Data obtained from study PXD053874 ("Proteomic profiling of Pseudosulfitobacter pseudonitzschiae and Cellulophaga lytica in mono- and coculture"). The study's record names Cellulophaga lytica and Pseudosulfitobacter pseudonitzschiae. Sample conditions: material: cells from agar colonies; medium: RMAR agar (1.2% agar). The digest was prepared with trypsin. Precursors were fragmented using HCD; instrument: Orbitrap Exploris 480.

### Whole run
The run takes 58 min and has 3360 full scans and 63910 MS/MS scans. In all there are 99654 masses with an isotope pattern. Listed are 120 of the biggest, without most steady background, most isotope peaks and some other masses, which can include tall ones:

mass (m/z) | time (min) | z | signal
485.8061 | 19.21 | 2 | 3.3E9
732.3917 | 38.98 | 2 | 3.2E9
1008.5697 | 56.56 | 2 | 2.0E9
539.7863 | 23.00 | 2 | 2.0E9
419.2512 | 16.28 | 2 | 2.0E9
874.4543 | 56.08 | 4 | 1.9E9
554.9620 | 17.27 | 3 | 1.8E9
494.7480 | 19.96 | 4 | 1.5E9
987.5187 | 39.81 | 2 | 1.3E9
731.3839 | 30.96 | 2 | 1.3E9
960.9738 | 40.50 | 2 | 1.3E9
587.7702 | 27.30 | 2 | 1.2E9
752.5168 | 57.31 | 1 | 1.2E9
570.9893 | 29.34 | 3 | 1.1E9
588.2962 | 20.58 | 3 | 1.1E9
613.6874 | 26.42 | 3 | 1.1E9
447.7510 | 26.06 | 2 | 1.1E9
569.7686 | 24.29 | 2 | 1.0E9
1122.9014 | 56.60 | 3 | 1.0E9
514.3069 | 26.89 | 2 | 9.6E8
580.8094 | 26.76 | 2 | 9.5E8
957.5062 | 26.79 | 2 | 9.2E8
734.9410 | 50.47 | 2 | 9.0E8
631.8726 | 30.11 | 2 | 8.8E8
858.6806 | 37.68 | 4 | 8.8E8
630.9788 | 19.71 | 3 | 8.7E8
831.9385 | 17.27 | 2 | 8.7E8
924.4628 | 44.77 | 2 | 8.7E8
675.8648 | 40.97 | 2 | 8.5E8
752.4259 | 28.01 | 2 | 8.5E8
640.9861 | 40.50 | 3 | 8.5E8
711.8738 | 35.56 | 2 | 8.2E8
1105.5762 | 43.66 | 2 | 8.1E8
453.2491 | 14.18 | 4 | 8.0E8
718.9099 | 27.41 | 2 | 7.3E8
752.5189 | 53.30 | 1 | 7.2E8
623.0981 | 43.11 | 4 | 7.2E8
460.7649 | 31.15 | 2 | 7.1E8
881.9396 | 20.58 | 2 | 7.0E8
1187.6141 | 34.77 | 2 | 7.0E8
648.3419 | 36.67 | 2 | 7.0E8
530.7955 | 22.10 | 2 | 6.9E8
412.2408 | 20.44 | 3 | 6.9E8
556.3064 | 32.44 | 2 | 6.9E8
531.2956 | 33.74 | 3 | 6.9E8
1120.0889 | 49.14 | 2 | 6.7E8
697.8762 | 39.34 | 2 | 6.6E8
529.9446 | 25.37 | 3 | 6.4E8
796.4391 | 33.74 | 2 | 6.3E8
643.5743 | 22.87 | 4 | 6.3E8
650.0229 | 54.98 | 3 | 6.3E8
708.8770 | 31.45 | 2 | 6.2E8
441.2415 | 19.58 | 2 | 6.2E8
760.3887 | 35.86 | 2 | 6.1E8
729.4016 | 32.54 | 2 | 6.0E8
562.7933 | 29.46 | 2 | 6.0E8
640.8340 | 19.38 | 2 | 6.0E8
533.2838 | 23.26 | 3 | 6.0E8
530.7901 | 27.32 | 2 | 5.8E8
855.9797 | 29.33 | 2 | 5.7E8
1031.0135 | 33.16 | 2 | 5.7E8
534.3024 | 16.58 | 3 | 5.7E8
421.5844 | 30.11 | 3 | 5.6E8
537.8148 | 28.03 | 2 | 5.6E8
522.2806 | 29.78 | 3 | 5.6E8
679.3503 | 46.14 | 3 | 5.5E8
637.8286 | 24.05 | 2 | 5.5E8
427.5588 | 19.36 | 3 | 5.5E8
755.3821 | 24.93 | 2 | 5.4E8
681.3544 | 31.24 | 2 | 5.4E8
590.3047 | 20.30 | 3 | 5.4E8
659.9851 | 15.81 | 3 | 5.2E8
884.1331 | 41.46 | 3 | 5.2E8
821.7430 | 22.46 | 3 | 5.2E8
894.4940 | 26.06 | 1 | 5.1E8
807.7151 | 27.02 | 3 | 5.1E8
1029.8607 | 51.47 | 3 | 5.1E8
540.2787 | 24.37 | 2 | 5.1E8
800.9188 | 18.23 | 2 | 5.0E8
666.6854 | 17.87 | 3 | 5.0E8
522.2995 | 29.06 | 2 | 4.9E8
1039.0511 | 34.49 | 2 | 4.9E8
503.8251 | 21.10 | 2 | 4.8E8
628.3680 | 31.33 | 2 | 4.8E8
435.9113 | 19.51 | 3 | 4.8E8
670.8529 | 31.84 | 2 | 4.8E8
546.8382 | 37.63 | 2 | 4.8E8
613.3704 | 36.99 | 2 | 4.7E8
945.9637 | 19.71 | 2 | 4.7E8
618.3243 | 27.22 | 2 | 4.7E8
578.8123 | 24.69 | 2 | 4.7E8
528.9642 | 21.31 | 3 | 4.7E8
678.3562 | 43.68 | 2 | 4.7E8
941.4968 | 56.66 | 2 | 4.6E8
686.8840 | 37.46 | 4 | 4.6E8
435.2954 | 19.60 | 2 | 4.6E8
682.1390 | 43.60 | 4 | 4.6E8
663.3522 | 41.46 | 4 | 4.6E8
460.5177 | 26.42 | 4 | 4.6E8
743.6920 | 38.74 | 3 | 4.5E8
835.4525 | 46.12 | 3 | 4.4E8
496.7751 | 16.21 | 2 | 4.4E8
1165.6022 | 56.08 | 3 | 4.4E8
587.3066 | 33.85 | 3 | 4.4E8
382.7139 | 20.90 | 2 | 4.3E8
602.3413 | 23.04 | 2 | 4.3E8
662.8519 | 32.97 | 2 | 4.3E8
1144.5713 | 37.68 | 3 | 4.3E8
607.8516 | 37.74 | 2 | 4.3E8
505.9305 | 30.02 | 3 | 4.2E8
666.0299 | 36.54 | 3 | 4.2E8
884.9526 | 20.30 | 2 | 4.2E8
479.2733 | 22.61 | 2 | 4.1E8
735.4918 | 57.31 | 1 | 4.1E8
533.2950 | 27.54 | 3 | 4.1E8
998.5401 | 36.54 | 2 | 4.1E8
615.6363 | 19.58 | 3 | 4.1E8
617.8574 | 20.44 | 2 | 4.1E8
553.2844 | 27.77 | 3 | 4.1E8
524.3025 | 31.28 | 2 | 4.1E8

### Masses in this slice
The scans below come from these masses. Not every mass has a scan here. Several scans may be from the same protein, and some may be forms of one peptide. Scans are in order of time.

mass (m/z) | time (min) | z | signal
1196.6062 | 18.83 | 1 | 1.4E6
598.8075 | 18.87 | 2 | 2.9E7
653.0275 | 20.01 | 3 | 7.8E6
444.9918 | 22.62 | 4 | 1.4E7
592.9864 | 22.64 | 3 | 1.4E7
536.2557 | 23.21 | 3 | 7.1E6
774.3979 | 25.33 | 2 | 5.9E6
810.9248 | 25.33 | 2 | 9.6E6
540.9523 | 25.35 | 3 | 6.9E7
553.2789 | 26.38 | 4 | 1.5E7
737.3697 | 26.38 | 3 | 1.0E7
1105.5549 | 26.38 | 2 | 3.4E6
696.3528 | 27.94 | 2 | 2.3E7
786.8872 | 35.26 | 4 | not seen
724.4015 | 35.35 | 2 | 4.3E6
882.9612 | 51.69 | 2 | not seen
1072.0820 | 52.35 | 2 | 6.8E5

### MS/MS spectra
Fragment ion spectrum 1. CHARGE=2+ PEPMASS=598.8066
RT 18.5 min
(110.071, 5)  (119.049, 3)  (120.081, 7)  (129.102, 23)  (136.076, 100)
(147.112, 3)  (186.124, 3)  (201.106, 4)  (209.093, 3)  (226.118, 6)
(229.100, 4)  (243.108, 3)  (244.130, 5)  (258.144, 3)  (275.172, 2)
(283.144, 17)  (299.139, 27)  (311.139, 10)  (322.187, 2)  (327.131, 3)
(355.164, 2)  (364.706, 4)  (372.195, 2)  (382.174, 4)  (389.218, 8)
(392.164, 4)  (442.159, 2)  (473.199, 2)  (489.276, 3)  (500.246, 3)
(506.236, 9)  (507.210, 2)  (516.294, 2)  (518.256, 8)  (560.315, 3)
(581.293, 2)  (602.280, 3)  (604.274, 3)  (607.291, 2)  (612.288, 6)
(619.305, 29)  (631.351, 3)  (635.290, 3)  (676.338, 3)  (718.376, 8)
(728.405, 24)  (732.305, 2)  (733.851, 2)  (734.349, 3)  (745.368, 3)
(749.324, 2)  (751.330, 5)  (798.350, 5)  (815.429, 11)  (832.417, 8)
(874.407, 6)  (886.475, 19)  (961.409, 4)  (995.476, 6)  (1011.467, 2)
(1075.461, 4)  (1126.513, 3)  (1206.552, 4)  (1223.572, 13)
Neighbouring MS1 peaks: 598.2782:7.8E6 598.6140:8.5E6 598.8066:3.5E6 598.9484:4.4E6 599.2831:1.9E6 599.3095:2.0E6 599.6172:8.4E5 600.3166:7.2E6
Match: FYASPAAGSAVR
Certainty: 0.99
From: oxoglutarate dehydrogenase (succinyl-transferring) (Celly_1820, F0RC09)
Peak annotations:
(110.071, 5)[?]  (119.049, 3)[?]  (120.081, 7)[immonium F]  (129.102, 23)[?]  (136.076, 100)[immonium Y]
(147.112, 3)[?]  (186.124, 3)[?]  (201.106, 4)[?]  (209.093, 3)[?]  (226.118, 6)[?]
(229.100, 4)[?]  (243.108, 3)[?]  (244.130, 5)[?]  (258.144, 3)[internal SAV]  (275.172, 2)[?]
(283.144, 17)[a2]  (299.139, 27)[?]  (311.139, 10)[b2]  (322.187, 2)[?]  (327.131, 3)[?]
(355.164, 2)[?]  (364.706, 4)[y8(2+)]  (372.195, 2)[?]  (382.174, 4)[b3]  (389.218, 8)[?]
(392.164, 4)[?]  (442.159, 2)[?]  (473.199, 2)[?]  (489.276, 3)[y5]  (500.246, 3)[?]
(506.236, 9)[?]  (507.210, 2)[?]  (516.294, 2)[?]  (518.256, 8)[?]  (560.315, 3)[y6]
(581.293, 2)[?]  (602.280, 3)[?]  (604.274, 3)[?]  (607.291, 2)[?]  (612.288, 6)[?]
(619.305, 29)[?]  (631.351, 3)[y7]  (635.290, 3)[?]  (676.338, 3)[?]  (718.376, 8)[?]
(728.405, 24)[y8]  (732.305, 2)[?]  (733.851, 2)[?]  (734.349, 3)[?]  (745.368, 3)[?]
(749.324, 2)[?]  (751.330, 5)[?]  (798.350, 5)[?]  (815.429, 11)[y9]  (832.417, 8)[?]
(874.407, 6)[?]  (886.475, 19)[y10]  (961.409, 4)[?]  (995.476, 6)[?]  (1011.467, 2)[?]
(1075.461, 4)[?]  (1126.513, 3)[?]  (1206.552, 4)[?]  (1223.572, 13)[?]

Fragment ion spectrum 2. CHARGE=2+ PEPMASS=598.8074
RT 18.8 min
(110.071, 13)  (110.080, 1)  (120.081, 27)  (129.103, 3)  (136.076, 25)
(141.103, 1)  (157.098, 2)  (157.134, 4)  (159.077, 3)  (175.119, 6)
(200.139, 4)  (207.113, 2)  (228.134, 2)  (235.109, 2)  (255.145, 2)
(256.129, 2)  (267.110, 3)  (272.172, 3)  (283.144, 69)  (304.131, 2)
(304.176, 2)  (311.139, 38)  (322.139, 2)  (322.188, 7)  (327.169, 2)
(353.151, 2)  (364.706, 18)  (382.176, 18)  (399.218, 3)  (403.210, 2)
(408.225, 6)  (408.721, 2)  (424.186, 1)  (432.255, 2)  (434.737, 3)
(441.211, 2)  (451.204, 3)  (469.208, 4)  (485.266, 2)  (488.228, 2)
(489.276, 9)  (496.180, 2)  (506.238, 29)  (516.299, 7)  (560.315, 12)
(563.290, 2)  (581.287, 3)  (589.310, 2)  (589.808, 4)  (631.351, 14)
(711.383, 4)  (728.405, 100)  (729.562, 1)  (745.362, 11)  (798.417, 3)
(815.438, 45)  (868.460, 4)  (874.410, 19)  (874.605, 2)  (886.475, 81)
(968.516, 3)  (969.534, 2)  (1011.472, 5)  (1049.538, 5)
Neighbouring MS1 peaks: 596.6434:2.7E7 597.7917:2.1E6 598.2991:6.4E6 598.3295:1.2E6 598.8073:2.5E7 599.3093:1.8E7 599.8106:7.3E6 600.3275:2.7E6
The same precursor as scan 1 and at about the same time. Shared peaks include scan 1's b3, y5, y6, y7, y8, y8(2+), y9 and y10.
Match: FYASPAAGSAVR
Certainty: 0.99
From: oxoglutarate dehydrogenase (succinyl-transferring) (Celly_1820, F0RC09)
Peak annotations:
(110.071, 13)[?]  (110.080, 1)[?]  (120.081, 27)[immonium F]  (129.103, 3)[?]  (136.076, 25)[immonium Y]
(141.103, 1)[?]  (157.098, 2)[?]  (157.134, 4)[?]  (159.077, 3)[internal AS]  (175.119, 6)[y1]
(200.139, 4)[?]  (207.113, 2)[internal YA-CO]  (228.134, 2)[?]  (235.109, 2)[internal YA]  (255.145, 2)[?]
(256.129, 2)[internal ASP]  (267.110, 3)[?]  (272.172, 3)[?]  (283.144, 69)[a2]  (304.131, 2)[internal YAS-H2O]
(304.176, 2)[?]  (311.139, 38)[b2]  (322.139, 2)[internal YAS]  (322.188, 7)[?]  (327.169, 2)[internal ASPA]
(353.151, 2)[?]  (364.706, 18)[y8(2+)]  (382.176, 18)[b3]  (399.218, 3)[y9-H2O(2+)]  (403.210, 2)[?]
(408.225, 6)[y9(2+)]  (408.721, 2)[?]  (424.186, 1)[?]  (432.255, 2)[y4]  (434.737, 3)[y10-H2O(2+)]
(441.211, 2)[a4]  (451.204, 3)[?]  (469.208, 4)[b4]  (485.266, 2)[?]  (488.228, 2)[?]
(489.276, 9)[y5]  (496.180, 2)[?]  (506.238, 29)[?]  (516.299, 7)[?]  (560.315, 12)[y6]
(563.290, 2)[?]  (581.287, 3)[?]  (589.310, 2)[?]  (589.808, 4)[?]  (631.351, 14)[y7]
(711.383, 4)[y8-NH3]  (728.405, 100)[y8]  (729.562, 1)[?]  (745.362, 11)[?]  (798.417, 3)[y9-NH3]
(815.438, 45)[y9]  (868.460, 4)[y10-H2O]  (874.410, 19)[?]  (874.605, 2)[?]  (886.475, 81)[y10]
(968.516, 3)[?]  (969.534, 2)[?]  (1011.472, 5)[?]  (1049.538, 5)[y11]

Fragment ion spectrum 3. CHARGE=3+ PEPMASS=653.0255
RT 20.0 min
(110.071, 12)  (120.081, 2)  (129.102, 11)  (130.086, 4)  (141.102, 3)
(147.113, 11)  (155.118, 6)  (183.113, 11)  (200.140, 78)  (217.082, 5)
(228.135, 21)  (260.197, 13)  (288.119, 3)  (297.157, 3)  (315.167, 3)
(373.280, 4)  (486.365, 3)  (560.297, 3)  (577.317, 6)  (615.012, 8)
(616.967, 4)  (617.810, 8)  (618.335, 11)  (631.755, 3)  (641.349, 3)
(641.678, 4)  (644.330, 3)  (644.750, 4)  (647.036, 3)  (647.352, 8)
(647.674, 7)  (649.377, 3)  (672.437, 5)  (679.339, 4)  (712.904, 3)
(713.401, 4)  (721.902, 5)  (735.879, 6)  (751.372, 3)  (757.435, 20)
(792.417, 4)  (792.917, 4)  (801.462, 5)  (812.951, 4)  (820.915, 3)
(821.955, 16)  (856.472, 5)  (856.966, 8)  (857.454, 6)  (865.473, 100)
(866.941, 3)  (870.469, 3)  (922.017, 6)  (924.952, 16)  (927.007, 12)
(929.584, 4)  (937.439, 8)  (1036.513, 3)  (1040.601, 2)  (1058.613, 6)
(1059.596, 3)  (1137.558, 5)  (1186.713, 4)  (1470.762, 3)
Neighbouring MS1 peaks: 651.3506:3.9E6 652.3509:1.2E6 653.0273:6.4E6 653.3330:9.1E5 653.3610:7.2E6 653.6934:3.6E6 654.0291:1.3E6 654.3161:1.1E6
Match: NLSEAQQKEKEGELILK
Certainty: 0.99
From: Ribosomal RNA large subunit methyltransferase H (rlmH, F0RHP3)
Peak annotations:
(110.071, 12)[?]  (120.081, 2)[?]  (129.102, 11)[y1-H2O]  (130.086, 4)[y1-NH3]  (141.102, 3)[?]
(147.113, 11)[y1]  (155.118, 6)[?]  (183.113, 11)[?]  (200.140, 78)[a2]  (217.082, 5)[internal SE]
(228.135, 21)[b2]  (260.197, 13)[y2]  (288.119, 3)[internal SEA]  (297.157, 3)[b3-H2O]  (315.167, 3)[b3]
(373.280, 4)[y3]  (486.365, 3)[y4]  (560.297, 3)[?]  (577.317, 6)[y15(3+)]  (615.012, 8)[y16(3+)]
(616.967, 4)[?]  (617.810, 8)[?]  (618.335, 11)[?]  (631.755, 3)[?]  (641.349, 3)[?]
(641.678, 4)[?]  (644.330, 3)[?]  (644.750, 4)[?]  (647.036, 3)[?]  (647.352, 8)[precursor-NH3(3+)]
(647.674, 7)[?]  (649.377, 3)[y11-NH3(2+)]  (672.437, 5)[y6]  (679.339, 4)[?]  (712.904, 3)[y12-H2O(2+)]
(713.401, 4)[y12-NH3(2+)]  (721.902, 5)[?]  (735.879, 6)[?]  (751.372, 3)[?]  (757.435, 20)[y13(2+)]
(792.417, 4)[?]  (792.917, 4)[?]  (801.462, 5)[y7]  (812.951, 4)[y14-H2O(2+)]  (820.915, 3)[?]
(821.955, 16)[y14(2+)]  (856.472, 5)[y15-H2O(2+)]  (856.966, 8)[y15-NH3(2+)]  (857.454, 6)[?]  (865.473, 100)[y15(2+)]
(866.941, 3)[?]  (870.469, 3)[?]  (922.017, 6)[y16(2+)]  (924.952, 16)[?]  (927.007, 12)[?]
(929.584, 4)[?]  (937.439, 8)[?]  (1036.513, 3)[?]  (1040.601, 2)[y9-H2O]  (1058.613, 6)[y9]
(1059.596, 3)[?]  (1137.558, 5)[?]  (1186.713, 4)[y10]  (1470.762, 3)[?]

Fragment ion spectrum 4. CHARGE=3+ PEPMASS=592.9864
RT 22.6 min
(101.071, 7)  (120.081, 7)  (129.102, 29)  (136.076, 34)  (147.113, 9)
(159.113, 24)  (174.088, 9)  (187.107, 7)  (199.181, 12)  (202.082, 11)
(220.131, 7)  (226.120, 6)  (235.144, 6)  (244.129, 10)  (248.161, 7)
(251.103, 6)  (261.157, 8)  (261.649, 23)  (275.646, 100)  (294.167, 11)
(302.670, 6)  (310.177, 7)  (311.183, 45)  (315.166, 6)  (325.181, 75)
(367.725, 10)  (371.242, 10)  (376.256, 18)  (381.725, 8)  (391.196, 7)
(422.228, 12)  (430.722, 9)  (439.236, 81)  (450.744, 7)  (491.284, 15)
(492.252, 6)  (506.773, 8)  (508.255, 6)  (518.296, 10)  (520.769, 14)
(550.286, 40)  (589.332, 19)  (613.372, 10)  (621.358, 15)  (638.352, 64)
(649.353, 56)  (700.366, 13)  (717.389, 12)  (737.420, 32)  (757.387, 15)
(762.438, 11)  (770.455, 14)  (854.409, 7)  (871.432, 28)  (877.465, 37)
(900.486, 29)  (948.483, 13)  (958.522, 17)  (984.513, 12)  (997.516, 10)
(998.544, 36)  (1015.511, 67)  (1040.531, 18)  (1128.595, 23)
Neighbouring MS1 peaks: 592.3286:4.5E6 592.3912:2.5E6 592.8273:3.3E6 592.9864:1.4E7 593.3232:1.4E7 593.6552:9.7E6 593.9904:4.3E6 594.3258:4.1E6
Match: RHQQVIDYVFDKTK
Certainty: 0.99
From: oxoglutarate dehydrogenase (succinyl-transferring) (Celly_1820, F0RC09)
Peak annotations:
(101.071, 7)[immonium Q]  (120.081, 7)[immonium F]  (129.102, 29)[y1-H2O]  (136.076, 34)[immonium Y]  (147.113, 9)[y1]
(159.113, 24)[?]  (174.088, 9)[?]  (187.107, 7)[?]  (199.181, 12)[?]  (202.082, 11)[?]
(220.131, 7)[?]  (226.120, 6)[?]  (235.144, 6)[?]  (244.129, 10)[internal DK]  (248.161, 7)[y2]
(251.103, 6)[?]  (261.157, 8)[?]  (261.649, 23)[?]  (275.646, 100)[b4(2+)]  (294.167, 11)[b2]
(302.670, 6)[?]  (310.177, 7)[?]  (311.183, 45)[?]  (315.166, 6)[?]  (325.181, 75)[b5(2+)]
(367.725, 10)[?]  (371.242, 10)[?]  (376.256, 18)[y3]  (381.725, 8)[b6(2+)]  (391.196, 7)[internal FDK]
(422.228, 12)[b3]  (430.722, 9)[b7-NH3(2+)]  (439.236, 81)[b7(2+)]  (450.744, 7)[y7(2+)]  (491.284, 15)[y4]
(492.252, 6)[?]  (506.773, 8)[?]  (508.255, 6)[y8(2+)]  (518.296, 10)[?]  (520.769, 14)[b8(2+)]
(550.286, 40)[b4]  (589.332, 19)[?]  (613.372, 10)[?]  (621.358, 15)[a5]  (638.352, 64)[y5]
(649.353, 56)[b5]  (700.366, 13)[?]  (717.389, 12)[?]  (737.420, 32)[y6]  (757.387, 15)[?]
(762.438, 11)[b6]  (770.455, 14)[?]  (854.409, 7)[?]  (871.432, 28)[?]  (877.465, 37)[b7]
(900.486, 29)[y7]  (948.483, 13)[?]  (958.522, 17)[?]  (984.513, 12)[?]  (997.516, 10)[?]
(998.544, 36)[?]  (1015.511, 67)[y8]  (1040.531, 18)[b8]  (1128.595, 23)[y9]
Probable second peptide in the scan: NSLNGGYGIYK (2+, m/z 593.30): 202.082 b2 | 310.177 y2 | 315.166 b3 | 700.366 y6 | 757.387 y7 | 871.432 y8 | 984.513 y9

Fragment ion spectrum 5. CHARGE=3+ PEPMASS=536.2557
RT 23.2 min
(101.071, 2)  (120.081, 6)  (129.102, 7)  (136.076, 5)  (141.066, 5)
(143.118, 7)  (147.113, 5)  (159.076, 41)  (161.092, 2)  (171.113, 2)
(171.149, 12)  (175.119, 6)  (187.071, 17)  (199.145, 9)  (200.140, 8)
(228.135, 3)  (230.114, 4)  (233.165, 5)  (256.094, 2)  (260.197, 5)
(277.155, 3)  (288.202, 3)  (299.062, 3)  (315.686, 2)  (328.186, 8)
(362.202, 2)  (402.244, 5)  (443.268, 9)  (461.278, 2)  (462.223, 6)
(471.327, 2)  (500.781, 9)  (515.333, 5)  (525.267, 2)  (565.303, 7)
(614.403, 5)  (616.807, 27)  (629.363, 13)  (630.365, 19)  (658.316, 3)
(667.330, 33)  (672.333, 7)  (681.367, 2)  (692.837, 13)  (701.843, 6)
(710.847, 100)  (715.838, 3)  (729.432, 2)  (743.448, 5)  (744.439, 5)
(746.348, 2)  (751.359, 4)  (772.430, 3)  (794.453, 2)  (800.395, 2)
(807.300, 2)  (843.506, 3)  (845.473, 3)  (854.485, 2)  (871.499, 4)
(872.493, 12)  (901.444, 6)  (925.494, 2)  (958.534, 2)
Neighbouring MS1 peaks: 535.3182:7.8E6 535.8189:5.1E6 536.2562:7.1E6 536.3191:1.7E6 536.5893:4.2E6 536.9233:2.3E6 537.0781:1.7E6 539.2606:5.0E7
Match: unidentified

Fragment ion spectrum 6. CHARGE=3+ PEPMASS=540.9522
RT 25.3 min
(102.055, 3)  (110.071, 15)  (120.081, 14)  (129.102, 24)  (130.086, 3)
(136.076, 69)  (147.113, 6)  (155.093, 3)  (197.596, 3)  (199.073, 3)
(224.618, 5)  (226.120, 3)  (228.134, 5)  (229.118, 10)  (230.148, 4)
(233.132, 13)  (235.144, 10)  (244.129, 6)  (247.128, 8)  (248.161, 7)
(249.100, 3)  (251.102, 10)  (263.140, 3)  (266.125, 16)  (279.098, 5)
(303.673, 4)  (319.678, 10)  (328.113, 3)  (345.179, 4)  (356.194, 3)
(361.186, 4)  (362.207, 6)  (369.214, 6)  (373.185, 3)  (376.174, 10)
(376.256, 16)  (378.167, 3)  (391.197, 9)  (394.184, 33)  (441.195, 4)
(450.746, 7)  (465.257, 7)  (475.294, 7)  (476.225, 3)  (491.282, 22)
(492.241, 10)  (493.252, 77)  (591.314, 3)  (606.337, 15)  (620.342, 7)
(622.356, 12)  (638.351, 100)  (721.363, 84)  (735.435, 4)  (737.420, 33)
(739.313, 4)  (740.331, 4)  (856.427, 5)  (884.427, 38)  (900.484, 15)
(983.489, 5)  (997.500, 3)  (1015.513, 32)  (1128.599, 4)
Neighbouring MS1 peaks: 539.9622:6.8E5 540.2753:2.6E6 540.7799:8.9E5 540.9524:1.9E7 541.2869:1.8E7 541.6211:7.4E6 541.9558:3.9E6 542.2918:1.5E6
Relative to scan 4, the neutral mass is about 156.10 Da lighter. Recurring here: that scan's y3, y4, y5, y6, y7, y7(2+), y8 and y9. Shifted by that mass, divided by the ion's charge: that scan's b3 to 266.125 (b2 here), b4 to 394.184 (b3 here), b4(2+) to 197.596 (b3(2+) here), b5 to 493.252 (b4 here), b5(2+) to 247.128 (b4(2+) here).
Match: HQQVIDYVFDKTK
Certainty: 0.99
From: oxoglutarate dehydrogenase (succinyl-transferring) (Celly_1820, F0RC09)
Peak annotations:
(102.055, 3)[?]  (110.071, 15)[immonium H]  (120.081, 14)[immonium F]  (129.102, 24)[y1-H2O]  (130.086, 3)[y1-NH3]
(136.076, 69)[immonium Y]  (147.113, 6)[y1]  (155.093, 3)[?]  (197.596, 3)[b3(2+)]  (199.073, 3)[?]
(224.618, 5)[?]  (226.120, 3)[?]  (228.134, 5)[internal QV]  (229.118, 10)[internal ID]  (230.148, 4)[y2-H2O]
(233.132, 13)[?]  (235.144, 10)[internal YV-CO]  (244.129, 6)[internal DK]  (247.128, 8)[b4(2+)]  (248.161, 7)[y2]
(249.100, 3)[b2-NH3]  (251.102, 10)[internal DY-CO]  (263.140, 3)[internal YV]  (266.125, 16)[b2]  (279.098, 5)[internal DY]
(303.673, 4)[b5(2+)]  (319.678, 10)[y5(2+)]  (328.113, 3)[?]  (345.179, 4)[internal DKT]  (356.194, 3)[internal QQV]
(361.186, 4)[b6(2+)]  (362.207, 6)[?]  (369.214, 6)[y6(2+)]  (373.185, 3)[?]  (376.174, 10)[b3-H2O]
(376.256, 16)[y3]  (378.167, 3)[internal DYV]  (391.197, 9)[internal FDK]  (394.184, 33)[b3]  (441.195, 4)[?]
(450.746, 7)[y7(2+)]  (465.257, 7)[a4]  (475.294, 7)[?]  (476.225, 3)[b4-NH3]  (491.282, 22)[y4]
(492.241, 10)[?]  (493.252, 77)[b4]  (591.314, 3)[?]  (606.337, 15)[b5]  (620.342, 7)[y5-H2O]
(622.356, 12)[?]  (638.351, 100)[y5]  (721.363, 84)[b6]  (735.435, 4)[?]  (737.420, 33)[y6]
(739.313, 4)[?]  (740.331, 4)[?]  (856.427, 5)[a7]  (884.427, 38)[b7]  (900.484, 15)[y7]
(983.489, 5)[b8]  (997.500, 3)[y8-H2O]  (1015.513, 32)[y8]  (1128.599, 4)[y9]

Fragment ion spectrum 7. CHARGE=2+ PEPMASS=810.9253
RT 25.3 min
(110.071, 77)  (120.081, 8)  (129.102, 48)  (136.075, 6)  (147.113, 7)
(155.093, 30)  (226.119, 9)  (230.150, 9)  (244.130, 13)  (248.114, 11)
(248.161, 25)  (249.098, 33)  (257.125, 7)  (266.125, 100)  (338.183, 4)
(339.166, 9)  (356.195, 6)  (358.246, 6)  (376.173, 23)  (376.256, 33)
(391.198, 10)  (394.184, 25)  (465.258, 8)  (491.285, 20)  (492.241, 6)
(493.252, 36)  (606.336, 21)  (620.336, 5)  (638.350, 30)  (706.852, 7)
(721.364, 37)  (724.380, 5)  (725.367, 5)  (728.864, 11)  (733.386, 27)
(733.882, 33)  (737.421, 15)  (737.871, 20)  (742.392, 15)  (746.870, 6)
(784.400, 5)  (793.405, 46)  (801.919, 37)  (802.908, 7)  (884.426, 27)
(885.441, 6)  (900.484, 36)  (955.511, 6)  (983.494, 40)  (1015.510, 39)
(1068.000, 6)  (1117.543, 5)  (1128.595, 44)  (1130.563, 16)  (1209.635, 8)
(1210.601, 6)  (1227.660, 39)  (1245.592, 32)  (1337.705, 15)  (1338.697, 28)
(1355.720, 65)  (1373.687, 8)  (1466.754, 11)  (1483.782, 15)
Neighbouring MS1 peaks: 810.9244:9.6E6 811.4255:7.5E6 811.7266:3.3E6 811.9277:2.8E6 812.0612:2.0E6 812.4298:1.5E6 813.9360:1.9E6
Same neutral mass as scan 6, at another charge and at about the same time. Shared peaks include scan 6's y2, y3, y4, y5, y6, y7, y8 and y9.
Match: HQQVIDYVFDKTK
Certainty: 0.99
From: oxoglutarate dehydrogenase (succinyl-transferring) (Celly_1820, F0RC09)
Peak annotations:
(110.071, 77)[immonium H]  (120.081, 8)[immonium F]  (129.102, 48)[y1-H2O]  (136.075, 6)[immonium Y]  (147.113, 7)[y1]
(155.093, 30)[?]  (226.119, 9)[?]  (230.150, 9)[y2-H2O]  (244.130, 13)[internal DK]  (248.114, 11)[b2-H2O]
(248.161, 25)[y2]  (249.098, 33)[b2-NH3]  (257.125, 7)[internal QQ]  (266.125, 100)[b2]  (338.183, 4)[?]
(339.166, 9)[?]  (356.195, 6)[internal QQV]  (358.246, 6)[y3-H2O]  (376.173, 23)[b3-H2O]  (376.256, 33)[y3]
(391.198, 10)[internal FDK]  (394.184, 25)[b3]  (465.258, 8)[a4]  (491.285, 20)[y4]  (492.241, 6)[?]
(493.252, 36)[b4]  (606.336, 21)[b5]  (620.336, 5)[y5-H2O]  (638.350, 30)[y5]  (706.852, 7)[?]
(721.364, 37)[b6]  (724.380, 5)[?]  (725.367, 5)[?]  (728.864, 11)[b12-H2O(2+)]  (733.386, 27)[y12-H2O(2+)]
(733.882, 33)[y12-NH3(2+)]  (737.421, 15)[y6]  (737.871, 20)[b12(2+)]  (742.392, 15)[y12(2+)]  (746.870, 6)[?]
(784.400, 5)[?]  (793.405, 46)[?]  (801.919, 37)[precursor-H2O(2+)]  (802.908, 7)[?]  (884.426, 27)[b7]
(885.441, 6)[?]  (900.484, 36)[y7]  (955.511, 6)[?]  (983.494, 40)[b8]  (1015.510, 39)[y8]
(1068.000, 6)[?]  (1117.543, 5)[?]  (1128.595, 44)[y9]  (1130.563, 16)[b9]  (1209.635, 8)[?]
(1210.601, 6)[?]  (1227.660, 39)[y10]  (1245.592, 32)[b10]  (1337.705, 15)[y11-H2O]  (1338.697, 28)[y11-NH3]
(1355.720, 65)[y11]  (1373.687, 8)[b11]  (1466.754, 11)[y12-NH3]  (1483.782, 15)[y12]

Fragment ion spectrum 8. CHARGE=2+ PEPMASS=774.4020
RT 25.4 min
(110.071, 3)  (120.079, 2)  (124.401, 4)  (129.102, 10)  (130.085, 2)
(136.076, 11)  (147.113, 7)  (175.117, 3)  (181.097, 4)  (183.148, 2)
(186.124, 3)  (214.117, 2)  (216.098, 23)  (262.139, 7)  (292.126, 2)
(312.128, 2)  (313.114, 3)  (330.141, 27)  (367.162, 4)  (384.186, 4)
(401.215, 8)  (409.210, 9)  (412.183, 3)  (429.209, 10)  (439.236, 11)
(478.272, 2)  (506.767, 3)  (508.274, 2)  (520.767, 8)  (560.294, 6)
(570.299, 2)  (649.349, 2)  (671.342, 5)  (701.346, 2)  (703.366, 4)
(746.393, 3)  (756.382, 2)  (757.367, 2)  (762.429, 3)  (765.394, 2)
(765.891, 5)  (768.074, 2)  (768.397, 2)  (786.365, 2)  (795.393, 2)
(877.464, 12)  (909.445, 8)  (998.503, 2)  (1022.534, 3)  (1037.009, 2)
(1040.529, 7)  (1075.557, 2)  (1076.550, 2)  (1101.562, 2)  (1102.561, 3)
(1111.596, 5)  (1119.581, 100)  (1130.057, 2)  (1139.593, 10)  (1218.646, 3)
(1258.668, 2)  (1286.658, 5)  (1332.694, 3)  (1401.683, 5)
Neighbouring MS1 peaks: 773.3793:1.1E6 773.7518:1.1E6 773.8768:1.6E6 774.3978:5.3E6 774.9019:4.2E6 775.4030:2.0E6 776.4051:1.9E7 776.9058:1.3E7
Relative to scan 4, this peptide measures about 229.15 Da lighter. Shared peaks include scan 4's b5, b6, b7, b7(2+), b8, b8(2+) and y1. Shifted by that mass: scan 4's y4 to 262.139 (y2 here), y5 to 409.210 (y3 here), y6 to 508.274 (y4 here), y7 to 671.342 (y5 here), y8 to 786.365 (y6 here).
Match: RHQQVIDYVFDK
Certainty: 0.99
From: oxoglutarate dehydrogenase (succinyl-transferring) (Celly_1820, F0RC09)
Peak annotations:
(110.071, 3)[immonium H]  (120.079, 2)[immonium F]  (124.401, 4)[?]  (129.102, 10)[y1-H2O]  (130.085, 2)[y1-NH3]
(136.076, 11)[immonium Y]  (147.113, 7)[y1]  (175.117, 3)[?]  (181.097, 4)[?]  (183.148, 2)[?]
(186.124, 3)[?]  (214.117, 2)[?]  (216.098, 23)[?]  (262.139, 7)[y2]  (292.126, 2)[?]
(312.128, 2)[?]  (313.114, 3)[?]  (330.141, 27)[?]  (367.162, 4)[?]  (384.186, 4)[?]
(401.215, 8)[?]  (409.210, 9)[y3]  (412.183, 3)[?]  (429.209, 10)[?]  (439.236, 11)[b7(2+)]
(478.272, 2)[?]  (506.767, 3)[?]  (508.274, 2)[y4]  (520.767, 8)[b8(2+)]  (560.294, 6)[?]
(570.299, 2)[b9(2+)]  (649.349, 2)[b5]  (671.342, 5)[y5]  (701.346, 2)[b11(2+)]  (703.366, 4)[?]
(746.393, 3)[?]  (756.382, 2)[?]  (757.367, 2)[?]  (762.429, 3)[b6]  (765.394, 2)[precursor-H2O(2+)]
(765.891, 5)[precursor-NH3(2+)]  (768.074, 2)[?]  (768.397, 2)[?]  (786.365, 2)[y6]  (795.393, 2)[?]
(877.464, 12)[b7]  (909.445, 8)[?]  (998.503, 2)[y8]  (1022.534, 3)[?]  (1037.009, 2)[?]
(1040.529, 7)[b8]  (1075.557, 2)[?]  (1076.550, 2)[?]  (1101.562, 2)[?]  (1102.561, 3)[?]
(1111.596, 5)[a9]  (1119.581, 100)[?]  (1130.057, 2)[?]  (1139.593, 10)[b9]  (1218.646, 3)[?]
(1258.668, 2)[a10]  (1286.658, 5)[b10]  (1332.694, 3)[?]  (1401.683, 5)[b11]

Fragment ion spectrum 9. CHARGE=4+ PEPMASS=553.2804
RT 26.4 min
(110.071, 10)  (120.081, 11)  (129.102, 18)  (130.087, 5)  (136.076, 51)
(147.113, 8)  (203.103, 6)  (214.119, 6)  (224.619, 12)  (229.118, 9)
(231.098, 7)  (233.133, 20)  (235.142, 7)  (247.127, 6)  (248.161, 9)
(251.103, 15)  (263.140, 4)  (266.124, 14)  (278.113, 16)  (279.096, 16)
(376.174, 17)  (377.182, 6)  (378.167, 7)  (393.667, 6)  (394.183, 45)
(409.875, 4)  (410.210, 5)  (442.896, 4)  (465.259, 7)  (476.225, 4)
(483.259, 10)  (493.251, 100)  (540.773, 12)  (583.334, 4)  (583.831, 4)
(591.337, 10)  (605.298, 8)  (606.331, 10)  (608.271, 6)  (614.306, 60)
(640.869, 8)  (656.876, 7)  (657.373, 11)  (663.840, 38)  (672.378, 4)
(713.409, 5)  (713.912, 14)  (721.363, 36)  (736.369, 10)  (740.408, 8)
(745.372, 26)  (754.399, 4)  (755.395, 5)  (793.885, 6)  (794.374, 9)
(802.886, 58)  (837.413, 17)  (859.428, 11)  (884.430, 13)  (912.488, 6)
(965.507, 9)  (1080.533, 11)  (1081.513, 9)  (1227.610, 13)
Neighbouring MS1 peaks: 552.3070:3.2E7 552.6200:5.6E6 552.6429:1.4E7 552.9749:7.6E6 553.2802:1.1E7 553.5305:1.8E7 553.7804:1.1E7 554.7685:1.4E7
Relative to scan 7, this peptide measures about 589.26 Da heavier. The peaks in common include that scan's b2, b3, b4, b5, b6, b7, y1 and y2. Shifted by that mass: that scan's y3 to 965.507 (y8 here), y4 to 1080.533 (y9 here), y5 to 1227.610 (y10 here).
Match: HQQVIDYVFDKTKDNMTK
Certainty: 0.99
From: oxoglutarate dehydrogenase (succinyl-transferring) (Celly_1820, F0RC09)
Peak annotations:
(110.071, 10)[immonium H]  (120.081, 11)[immonium F]  (129.102, 18)[y1-H2O]  (130.087, 5)[y1-NH3]  (136.076, 51)[immonium Y]
(147.113, 8)[y1]  (203.103, 6)[?]  (214.119, 6)[?]  (224.619, 12)[?]  (229.118, 9)[internal ID]
(231.098, 7)[?]  (233.133, 20)[?]  (235.142, 7)[internal YV-CO]  (247.127, 6)[b4(2+)]  (248.161, 9)[y2]
(251.103, 15)[internal DY-CO]  (263.140, 4)[internal YV]  (266.124, 14)[b2]  (278.113, 16)[?]  (279.096, 16)[internal DY]
(376.174, 17)[b3-H2O]  (377.182, 6)[?]  (378.167, 7)[internal DYV]  (393.667, 6)[?]  (394.183, 45)[b3]
(409.875, 4)[y10(3+)]  (410.210, 5)[y7-H2O(2+)]  (442.896, 4)[y11(3+)]  (465.259, 7)[a4]  (476.225, 4)[b4-NH3]
(483.259, 10)[y8(2+)]  (493.251, 100)[b4]  (540.773, 12)[y9(2+)]  (583.334, 4)[?]  (583.831, 4)[?]
(591.337, 10)[?]  (605.298, 8)[y10-H2O(2+)]  (606.331, 10)[b5]  (608.271, 6)[y5]  (614.306, 60)[y10(2+)]
(640.869, 8)[?]  (656.876, 7)[?]  (657.373, 11)[?]  (663.840, 38)[y11(2+)]  (672.378, 4)[?]
(713.409, 5)[?]  (713.912, 14)[?]  (721.363, 36)[b6]  (736.369, 10)[y6]  (740.408, 8)[?]
(745.372, 26)[y12(2+)]  (754.399, 4)[?]  (755.395, 5)[?]  (793.885, 6)[y13-H2O(2+)]  (794.374, 9)[y13-NH3(2+)]
(802.886, 58)[y13(2+)]  (837.413, 17)[y7]  (859.428, 11)[b14(2+)]  (884.430, 13)[b7]  (912.488, 6)[?]
(965.507, 9)[y8]  (1080.533, 11)[y9]  (1081.513, 9)[?]  (1227.610, 13)[y10]

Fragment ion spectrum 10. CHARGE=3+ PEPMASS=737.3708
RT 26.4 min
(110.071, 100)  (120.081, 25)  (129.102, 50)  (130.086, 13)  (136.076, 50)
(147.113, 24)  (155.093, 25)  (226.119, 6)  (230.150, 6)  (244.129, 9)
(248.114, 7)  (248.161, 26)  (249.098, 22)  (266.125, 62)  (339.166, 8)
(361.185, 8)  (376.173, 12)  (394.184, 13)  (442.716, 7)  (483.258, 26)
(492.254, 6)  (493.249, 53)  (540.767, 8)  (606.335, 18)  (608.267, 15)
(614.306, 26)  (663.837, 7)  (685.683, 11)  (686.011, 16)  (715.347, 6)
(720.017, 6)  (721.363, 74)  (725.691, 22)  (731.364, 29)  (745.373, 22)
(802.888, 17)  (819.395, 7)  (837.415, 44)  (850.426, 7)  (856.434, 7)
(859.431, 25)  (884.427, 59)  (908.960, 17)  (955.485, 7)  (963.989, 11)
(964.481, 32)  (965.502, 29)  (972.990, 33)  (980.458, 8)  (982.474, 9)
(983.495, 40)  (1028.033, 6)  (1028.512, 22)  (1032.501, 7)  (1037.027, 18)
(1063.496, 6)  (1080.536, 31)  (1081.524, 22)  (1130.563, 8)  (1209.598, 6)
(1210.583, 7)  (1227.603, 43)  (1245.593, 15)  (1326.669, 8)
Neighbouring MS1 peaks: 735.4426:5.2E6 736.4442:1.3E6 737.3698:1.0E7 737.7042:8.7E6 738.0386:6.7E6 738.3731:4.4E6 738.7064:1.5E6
Same neutral mass as scan 9, at another charge and at about the same time. Shared peaks include that scan's y8(2+), y9, y9(2+), y10, y10(2+), y11(2+), y12(2+) and y13(2+).
Match: HQQVIDYVFDKTKDNMTK
Certainty: 0.99
From: oxoglutarate dehydrogenase (succinyl-transferring) (Celly_1820, F0RC09)
Peak annotations:
(110.071, 100)[immonium H]  (120.081, 25)[immonium F]  (129.102, 50)[y1-H2O]  (130.086, 13)[y1-NH3]  (136.076, 50)[immonium Y]
(147.113, 24)[y1]  (155.093, 25)[?]  (226.119, 6)[?]  (230.150, 6)[y2-H2O]  (244.129, 9)[internal DK]
(248.114, 7)[b2-H2O]  (248.161, 26)[y2]  (249.098, 22)[b2-NH3]  (266.125, 62)[b2]  (339.166, 8)[?]
(361.185, 8)[b6(2+)]  (376.173, 12)[b3-H2O]  (394.184, 13)[b3]  (442.716, 7)[b7(2+)]  (483.258, 26)[y8(2+)]
(492.254, 6)[b8(2+)]  (493.249, 53)[b4]  (540.767, 8)[y9(2+)]  (606.335, 18)[b5]  (608.267, 15)[y5]
(614.306, 26)[y10(2+)]  (663.837, 7)[y11(2+)]  (685.683, 11)[?]  (686.011, 16)[?]  (715.347, 6)[?]
(720.017, 6)[?]  (721.363, 74)[b6]  (725.691, 22)[?]  (731.364, 29)[precursor-H2O(3+)]  (745.373, 22)[y12(2+)]
(802.888, 17)[y13(2+)]  (819.395, 7)[y7-H2O]  (837.415, 44)[y7]  (850.426, 7)[b14-H2O(2+)]  (856.434, 7)[a7]
(859.431, 25)[b14(2+)]  (884.427, 59)[b7]  (908.960, 17)[y15(2+)]  (955.485, 7)[?]  (963.989, 11)[y16-H2O(2+)]
(964.481, 32)[y16-NH3(2+)]  (965.502, 29)[y8]  (972.990, 33)[y16(2+)]  (980.458, 8)[?]  (982.474, 9)[?]
(983.495, 40)[b8]  (1028.033, 6)[?]  (1028.512, 22)[y17-NH3(2+)]  (1032.501, 7)[b17(2+)]  (1037.027, 18)[y17(2+)]
(1063.496, 6)[?]  (1080.536, 31)[y9]  (1081.524, 22)[?]  (1130.563, 8)[b9]  (1209.598, 6)[y10-H2O]
(1210.583, 7)[y10-NH3]  (1227.603, 43)[y10]  (1245.593, 15)[b10]  (1326.669, 8)[y11]

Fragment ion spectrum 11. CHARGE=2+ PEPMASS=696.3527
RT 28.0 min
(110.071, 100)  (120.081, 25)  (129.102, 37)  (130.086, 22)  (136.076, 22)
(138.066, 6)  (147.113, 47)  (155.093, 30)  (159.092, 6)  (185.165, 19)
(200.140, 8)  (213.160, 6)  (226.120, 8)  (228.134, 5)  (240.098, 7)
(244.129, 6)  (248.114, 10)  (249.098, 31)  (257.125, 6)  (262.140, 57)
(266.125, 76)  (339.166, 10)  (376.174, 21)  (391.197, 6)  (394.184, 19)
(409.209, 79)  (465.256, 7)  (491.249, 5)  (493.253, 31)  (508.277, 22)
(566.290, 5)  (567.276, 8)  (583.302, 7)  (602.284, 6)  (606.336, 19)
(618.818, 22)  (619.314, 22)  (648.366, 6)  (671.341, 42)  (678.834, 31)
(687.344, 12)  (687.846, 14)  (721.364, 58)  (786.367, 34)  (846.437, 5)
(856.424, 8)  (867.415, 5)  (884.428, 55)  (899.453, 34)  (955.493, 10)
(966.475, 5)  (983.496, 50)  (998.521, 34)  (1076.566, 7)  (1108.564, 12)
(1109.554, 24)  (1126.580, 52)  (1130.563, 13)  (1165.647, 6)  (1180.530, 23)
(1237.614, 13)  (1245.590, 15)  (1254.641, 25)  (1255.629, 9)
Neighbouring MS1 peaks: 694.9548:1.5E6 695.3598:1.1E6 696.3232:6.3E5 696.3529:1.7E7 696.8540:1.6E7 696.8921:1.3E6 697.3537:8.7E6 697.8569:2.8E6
Relative to scan 8, the neutral mass is about 156.10 Da lighter. Shared peaks include that scan's y1, y2, y3, y4, y5, y6 and y8. Moved by the same mass: that scan's b5 to 493.253 (b4 here), b6 to 606.336 (b5 here), b7 to 721.364 (b6 here), b8 to 884.428 (b7 here), b9 to 983.496 (b8 here).
Match: HQQVIDYVFDK
Certainty: 0.99
From: oxoglutarate dehydrogenase (succinyl-transferring) (Celly_1820, F0RC09)
Peak annotations:
(110.071, 100)[immonium H]  (120.081, 25)[immonium F]  (129.102, 37)[y1-H2O]  (130.086, 22)[y1-NH3]  (136.076, 22)[immonium Y]
(138.066, 6)[?]  (147.113, 47)[y1]  (155.093, 30)[?]  (159.092, 6)[?]  (185.165, 19)[internal VI-CO]
(200.140, 8)[internal QV-CO]  (213.160, 6)[internal VI]  (226.120, 8)[?]  (228.134, 5)[internal QV]  (240.098, 7)[?]
(244.129, 6)[y2-H2O]  (248.114, 10)[b2-H2O]  (249.098, 31)[b2-NH3]  (257.125, 6)[internal QQ]  (262.140, 57)[y2]
(266.125, 76)[b2]  (339.166, 10)[?]  (376.174, 21)[b3-H2O]  (391.197, 6)[y3-H2O]  (394.184, 19)[b3]
(409.209, 79)[y3]  (465.256, 7)[a4]  (491.249, 5)[y4-NH3]  (493.253, 31)[b4]  (508.277, 22)[y4]
(566.290, 5)[?]  (567.276, 8)[?]  (583.302, 7)[?]  (602.284, 6)[?]  (606.336, 19)[b5]
(618.818, 22)[y10-H2O(2+)]  (619.314, 22)[y10-NH3(2+)]  (648.366, 6)[?]  (671.341, 42)[y5]  (678.834, 31)[?]
(687.344, 12)[precursor-H2O(2+)]  (687.846, 14)[precursor-H2O(2+) M+1]  (721.364, 58)[b6]  (786.367, 34)[y6]  (846.437, 5)[?]
(856.424, 8)[?]  (867.415, 5)[?]  (884.428, 55)[b7]  (899.453, 34)[y7]  (955.493, 10)[?]
(966.475, 5)[b8-NH3]  (983.496, 50)[b8]  (998.521, 34)[y8]  (1076.566, 7)[?]  (1108.564, 12)[y9-H2O]
(1109.554, 24)[y9-NH3]  (1126.580, 52)[y9]  (1130.563, 13)[b9]  (1165.647, 6)[?]  (1180.530, 23)[?]
(1237.614, 13)[y10-NH3]  (1245.590, 15)[b10]  (1254.641, 25)[y10]  (1255.629, 9)[?]

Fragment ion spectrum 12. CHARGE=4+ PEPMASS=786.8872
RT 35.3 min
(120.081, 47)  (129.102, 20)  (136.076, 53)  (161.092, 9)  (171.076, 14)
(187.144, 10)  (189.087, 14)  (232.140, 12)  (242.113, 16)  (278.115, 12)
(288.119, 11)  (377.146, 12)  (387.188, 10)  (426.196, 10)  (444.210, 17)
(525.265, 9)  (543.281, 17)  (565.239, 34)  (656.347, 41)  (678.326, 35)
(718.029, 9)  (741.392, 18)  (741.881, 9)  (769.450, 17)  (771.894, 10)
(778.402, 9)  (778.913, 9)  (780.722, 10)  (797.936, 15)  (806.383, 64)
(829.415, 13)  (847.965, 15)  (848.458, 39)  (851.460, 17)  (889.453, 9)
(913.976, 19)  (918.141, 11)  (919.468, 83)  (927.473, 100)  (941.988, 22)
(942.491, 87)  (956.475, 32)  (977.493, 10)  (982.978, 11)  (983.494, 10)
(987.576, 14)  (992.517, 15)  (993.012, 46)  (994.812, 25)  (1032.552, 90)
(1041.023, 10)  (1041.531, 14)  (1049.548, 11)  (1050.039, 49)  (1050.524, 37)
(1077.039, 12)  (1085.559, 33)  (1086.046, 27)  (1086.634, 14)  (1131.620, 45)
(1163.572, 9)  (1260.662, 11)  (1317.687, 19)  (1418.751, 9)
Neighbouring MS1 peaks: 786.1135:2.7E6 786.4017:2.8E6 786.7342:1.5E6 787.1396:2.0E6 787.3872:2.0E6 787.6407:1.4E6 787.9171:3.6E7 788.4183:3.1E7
Match: no confident match

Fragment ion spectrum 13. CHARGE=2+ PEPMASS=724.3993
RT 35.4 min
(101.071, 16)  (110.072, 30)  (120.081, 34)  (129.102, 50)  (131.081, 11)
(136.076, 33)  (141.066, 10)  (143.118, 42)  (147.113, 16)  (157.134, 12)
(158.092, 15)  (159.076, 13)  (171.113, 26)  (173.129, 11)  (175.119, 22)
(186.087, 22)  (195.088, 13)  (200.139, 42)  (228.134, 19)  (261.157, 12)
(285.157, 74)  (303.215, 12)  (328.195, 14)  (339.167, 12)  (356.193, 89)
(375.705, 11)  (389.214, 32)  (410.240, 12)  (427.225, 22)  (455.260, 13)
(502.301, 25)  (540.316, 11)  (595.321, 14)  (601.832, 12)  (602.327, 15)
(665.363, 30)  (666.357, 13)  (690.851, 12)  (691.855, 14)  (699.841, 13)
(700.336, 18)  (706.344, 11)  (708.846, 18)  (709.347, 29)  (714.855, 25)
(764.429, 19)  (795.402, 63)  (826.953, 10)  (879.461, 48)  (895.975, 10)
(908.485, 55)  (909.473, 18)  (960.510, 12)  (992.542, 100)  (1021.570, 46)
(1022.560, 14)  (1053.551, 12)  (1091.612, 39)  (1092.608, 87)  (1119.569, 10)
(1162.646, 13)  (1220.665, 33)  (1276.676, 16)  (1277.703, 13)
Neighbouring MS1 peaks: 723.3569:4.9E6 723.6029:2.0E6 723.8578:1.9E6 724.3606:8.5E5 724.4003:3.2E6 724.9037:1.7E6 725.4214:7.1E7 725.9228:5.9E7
Match: NLQALIAEYEKR
Certainty: 0.99
From: Ribosomal RNA large subunit methyltransferase H (rlmH, F0RHP3)
Peak annotations:
(101.071, 16)[immonium Q]  (110.072, 30)[?]  (120.081, 34)[?]  (129.102, 50)[?]  (131.081, 11)[?]
(136.076, 33)[immonium Y]  (141.066, 10)[?]  (143.118, 42)[?]  (147.113, 16)[?]  (157.134, 12)[?]
(158.092, 15)[y1-NH3]  (159.076, 13)[?]  (171.113, 26)[?]  (173.129, 11)[?]  (175.119, 22)[y1]
(186.087, 22)[?]  (195.088, 13)[?]  (200.139, 42)[a2]  (228.134, 19)[b2]  (261.157, 12)[?]
(285.157, 74)[?]  (303.215, 12)[y2]  (328.195, 14)[a3]  (339.167, 12)[b3-NH3]  (356.193, 89)[b3]
(375.705, 11)[?]  (389.214, 32)[?]  (410.240, 12)[?]  (427.225, 22)[?]  (455.260, 13)[?]
(502.301, 25)[?]  (540.316, 11)[b5]  (595.321, 14)[y4]  (601.832, 12)[y10-H2O(2+)]  (602.327, 15)[y10-NH3(2+)]
(665.363, 30)[?]  (666.357, 13)[?]  (690.851, 12)[?]  (691.855, 14)[?]  (699.841, 13)[?]
(700.336, 18)[?]  (706.344, 11)[?]  (708.846, 18)[?]  (709.347, 29)[?]  (714.855, 25)[?]
(764.429, 19)[?]  (795.402, 63)[y6]  (826.953, 10)[?]  (879.461, 48)[?]  (895.975, 10)[?]
(908.485, 55)[y7]  (909.473, 18)[?]  (960.510, 12)[?]  (992.542, 100)[?]  (1021.570, 46)[y8]
(1022.560, 14)[?]  (1053.551, 12)[?]  (1091.612, 39)[?]  (1092.608, 87)[y9]  (1119.569, 10)[?]
(1162.646, 13)[?]  (1220.665, 33)[y10]  (1276.676, 16)[?]  (1277.703, 13)[?]
Probable second peptide in the scan: AVNAVLDVYLGANK (2+, m/z 723.90): 147.113 y1 | 171.113 b2 | 261.157 y2 | 285.157 b3 | 389.214 y4 | 455.260 b5 | 502.301 y5 | 665.363 y6 | 764.429 y7 | 879.461 y8 | 992.542 y9 | 1091.612 y10 | 1162.646 y11

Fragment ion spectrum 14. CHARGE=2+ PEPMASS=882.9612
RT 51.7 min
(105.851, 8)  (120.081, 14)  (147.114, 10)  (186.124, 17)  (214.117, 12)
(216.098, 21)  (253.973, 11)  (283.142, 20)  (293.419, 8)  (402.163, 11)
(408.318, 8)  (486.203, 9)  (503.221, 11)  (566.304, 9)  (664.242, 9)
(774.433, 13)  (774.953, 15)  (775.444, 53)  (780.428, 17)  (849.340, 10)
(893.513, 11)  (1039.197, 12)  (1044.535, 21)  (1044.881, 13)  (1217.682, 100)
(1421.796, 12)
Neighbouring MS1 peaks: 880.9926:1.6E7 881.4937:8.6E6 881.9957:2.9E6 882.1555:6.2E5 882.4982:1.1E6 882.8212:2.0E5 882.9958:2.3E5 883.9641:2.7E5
Match: no peptide assigned

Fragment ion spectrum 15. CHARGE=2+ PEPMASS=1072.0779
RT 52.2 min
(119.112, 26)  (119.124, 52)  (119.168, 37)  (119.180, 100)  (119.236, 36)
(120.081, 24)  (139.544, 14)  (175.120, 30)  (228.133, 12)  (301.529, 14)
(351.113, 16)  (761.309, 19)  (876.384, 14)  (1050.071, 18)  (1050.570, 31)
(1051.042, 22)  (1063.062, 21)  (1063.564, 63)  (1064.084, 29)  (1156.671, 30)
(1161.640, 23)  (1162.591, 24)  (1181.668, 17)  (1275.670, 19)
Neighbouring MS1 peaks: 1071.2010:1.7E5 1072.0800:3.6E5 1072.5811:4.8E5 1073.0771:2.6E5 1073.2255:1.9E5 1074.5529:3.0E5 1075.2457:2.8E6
Match: no confident match

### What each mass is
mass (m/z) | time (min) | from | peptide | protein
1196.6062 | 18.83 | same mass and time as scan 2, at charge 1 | FYASPAAGSAVR | oxoglutarate dehydrogenase (succinyl-transferring) (F0RC09)
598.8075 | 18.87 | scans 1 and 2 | FYASPAAGSAVR | oxoglutarate dehydrogenase (succinyl-transferring) (F0RC09)
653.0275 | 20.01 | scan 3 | NLSEAQQKEKEGELILK | rlmH
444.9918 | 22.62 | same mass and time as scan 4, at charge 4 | RHQQVIDYVFDKTK | oxoglutarate dehydrogenase (succinyl-transferring) (F0RC09)
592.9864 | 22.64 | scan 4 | RHQQVIDYVFDKTK | oxoglutarate dehydrogenase (succinyl-transferring) (F0RC09)
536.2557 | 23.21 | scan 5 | unlabelled | -
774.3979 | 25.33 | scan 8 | RHQQVIDYVFDK | oxoglutarate dehydrogenase (succinyl-transferring) (F0RC09)
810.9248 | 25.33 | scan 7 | HQQVIDYVFDKTK | oxoglutarate dehydrogenase (succinyl-transferring) (F0RC09)
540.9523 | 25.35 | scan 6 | HQQVIDYVFDKTK | oxoglutarate dehydrogenase (succinyl-transferring) (F0RC09)
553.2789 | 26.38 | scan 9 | HQQVIDYVFDKTKDNMTK | oxoglutarate dehydrogenase (succinyl-transferring) (F0RC09)
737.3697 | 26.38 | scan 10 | HQQVIDYVFDKTKDNMTK | oxoglutarate dehydrogenase (succinyl-transferring) (F0RC09)
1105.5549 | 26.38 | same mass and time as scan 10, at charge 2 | HQQVIDYVFDKTKDNMTK | oxoglutarate dehydrogenase (succinyl-transferring) (F0RC09)
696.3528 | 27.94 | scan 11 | HQQVIDYVFDK | oxoglutarate dehydrogenase (succinyl-transferring) (F0RC09)
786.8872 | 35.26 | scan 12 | unlabelled | -
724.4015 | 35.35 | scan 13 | NLQALIAEYEKR | rlmH
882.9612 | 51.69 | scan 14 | unlabelled | -
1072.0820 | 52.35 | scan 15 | unlabelled | -

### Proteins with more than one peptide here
- Scans 1, 2, 4, 6, 7, 8, 9, 10 and 11: 6 peptides of oxoglutarate dehydrogenase (succinyl-transferring) (Celly_1820, F0RC09). These scans cover residues 888-899 and 903-921 of its 922 residues.
- Scans 3 and 13: 2 peptides of Ribosomal RNA large subunit methyltransferase H (rlmH, F0RHP3). These scans cover residues 15-26 and 46-62 of its 157 residues.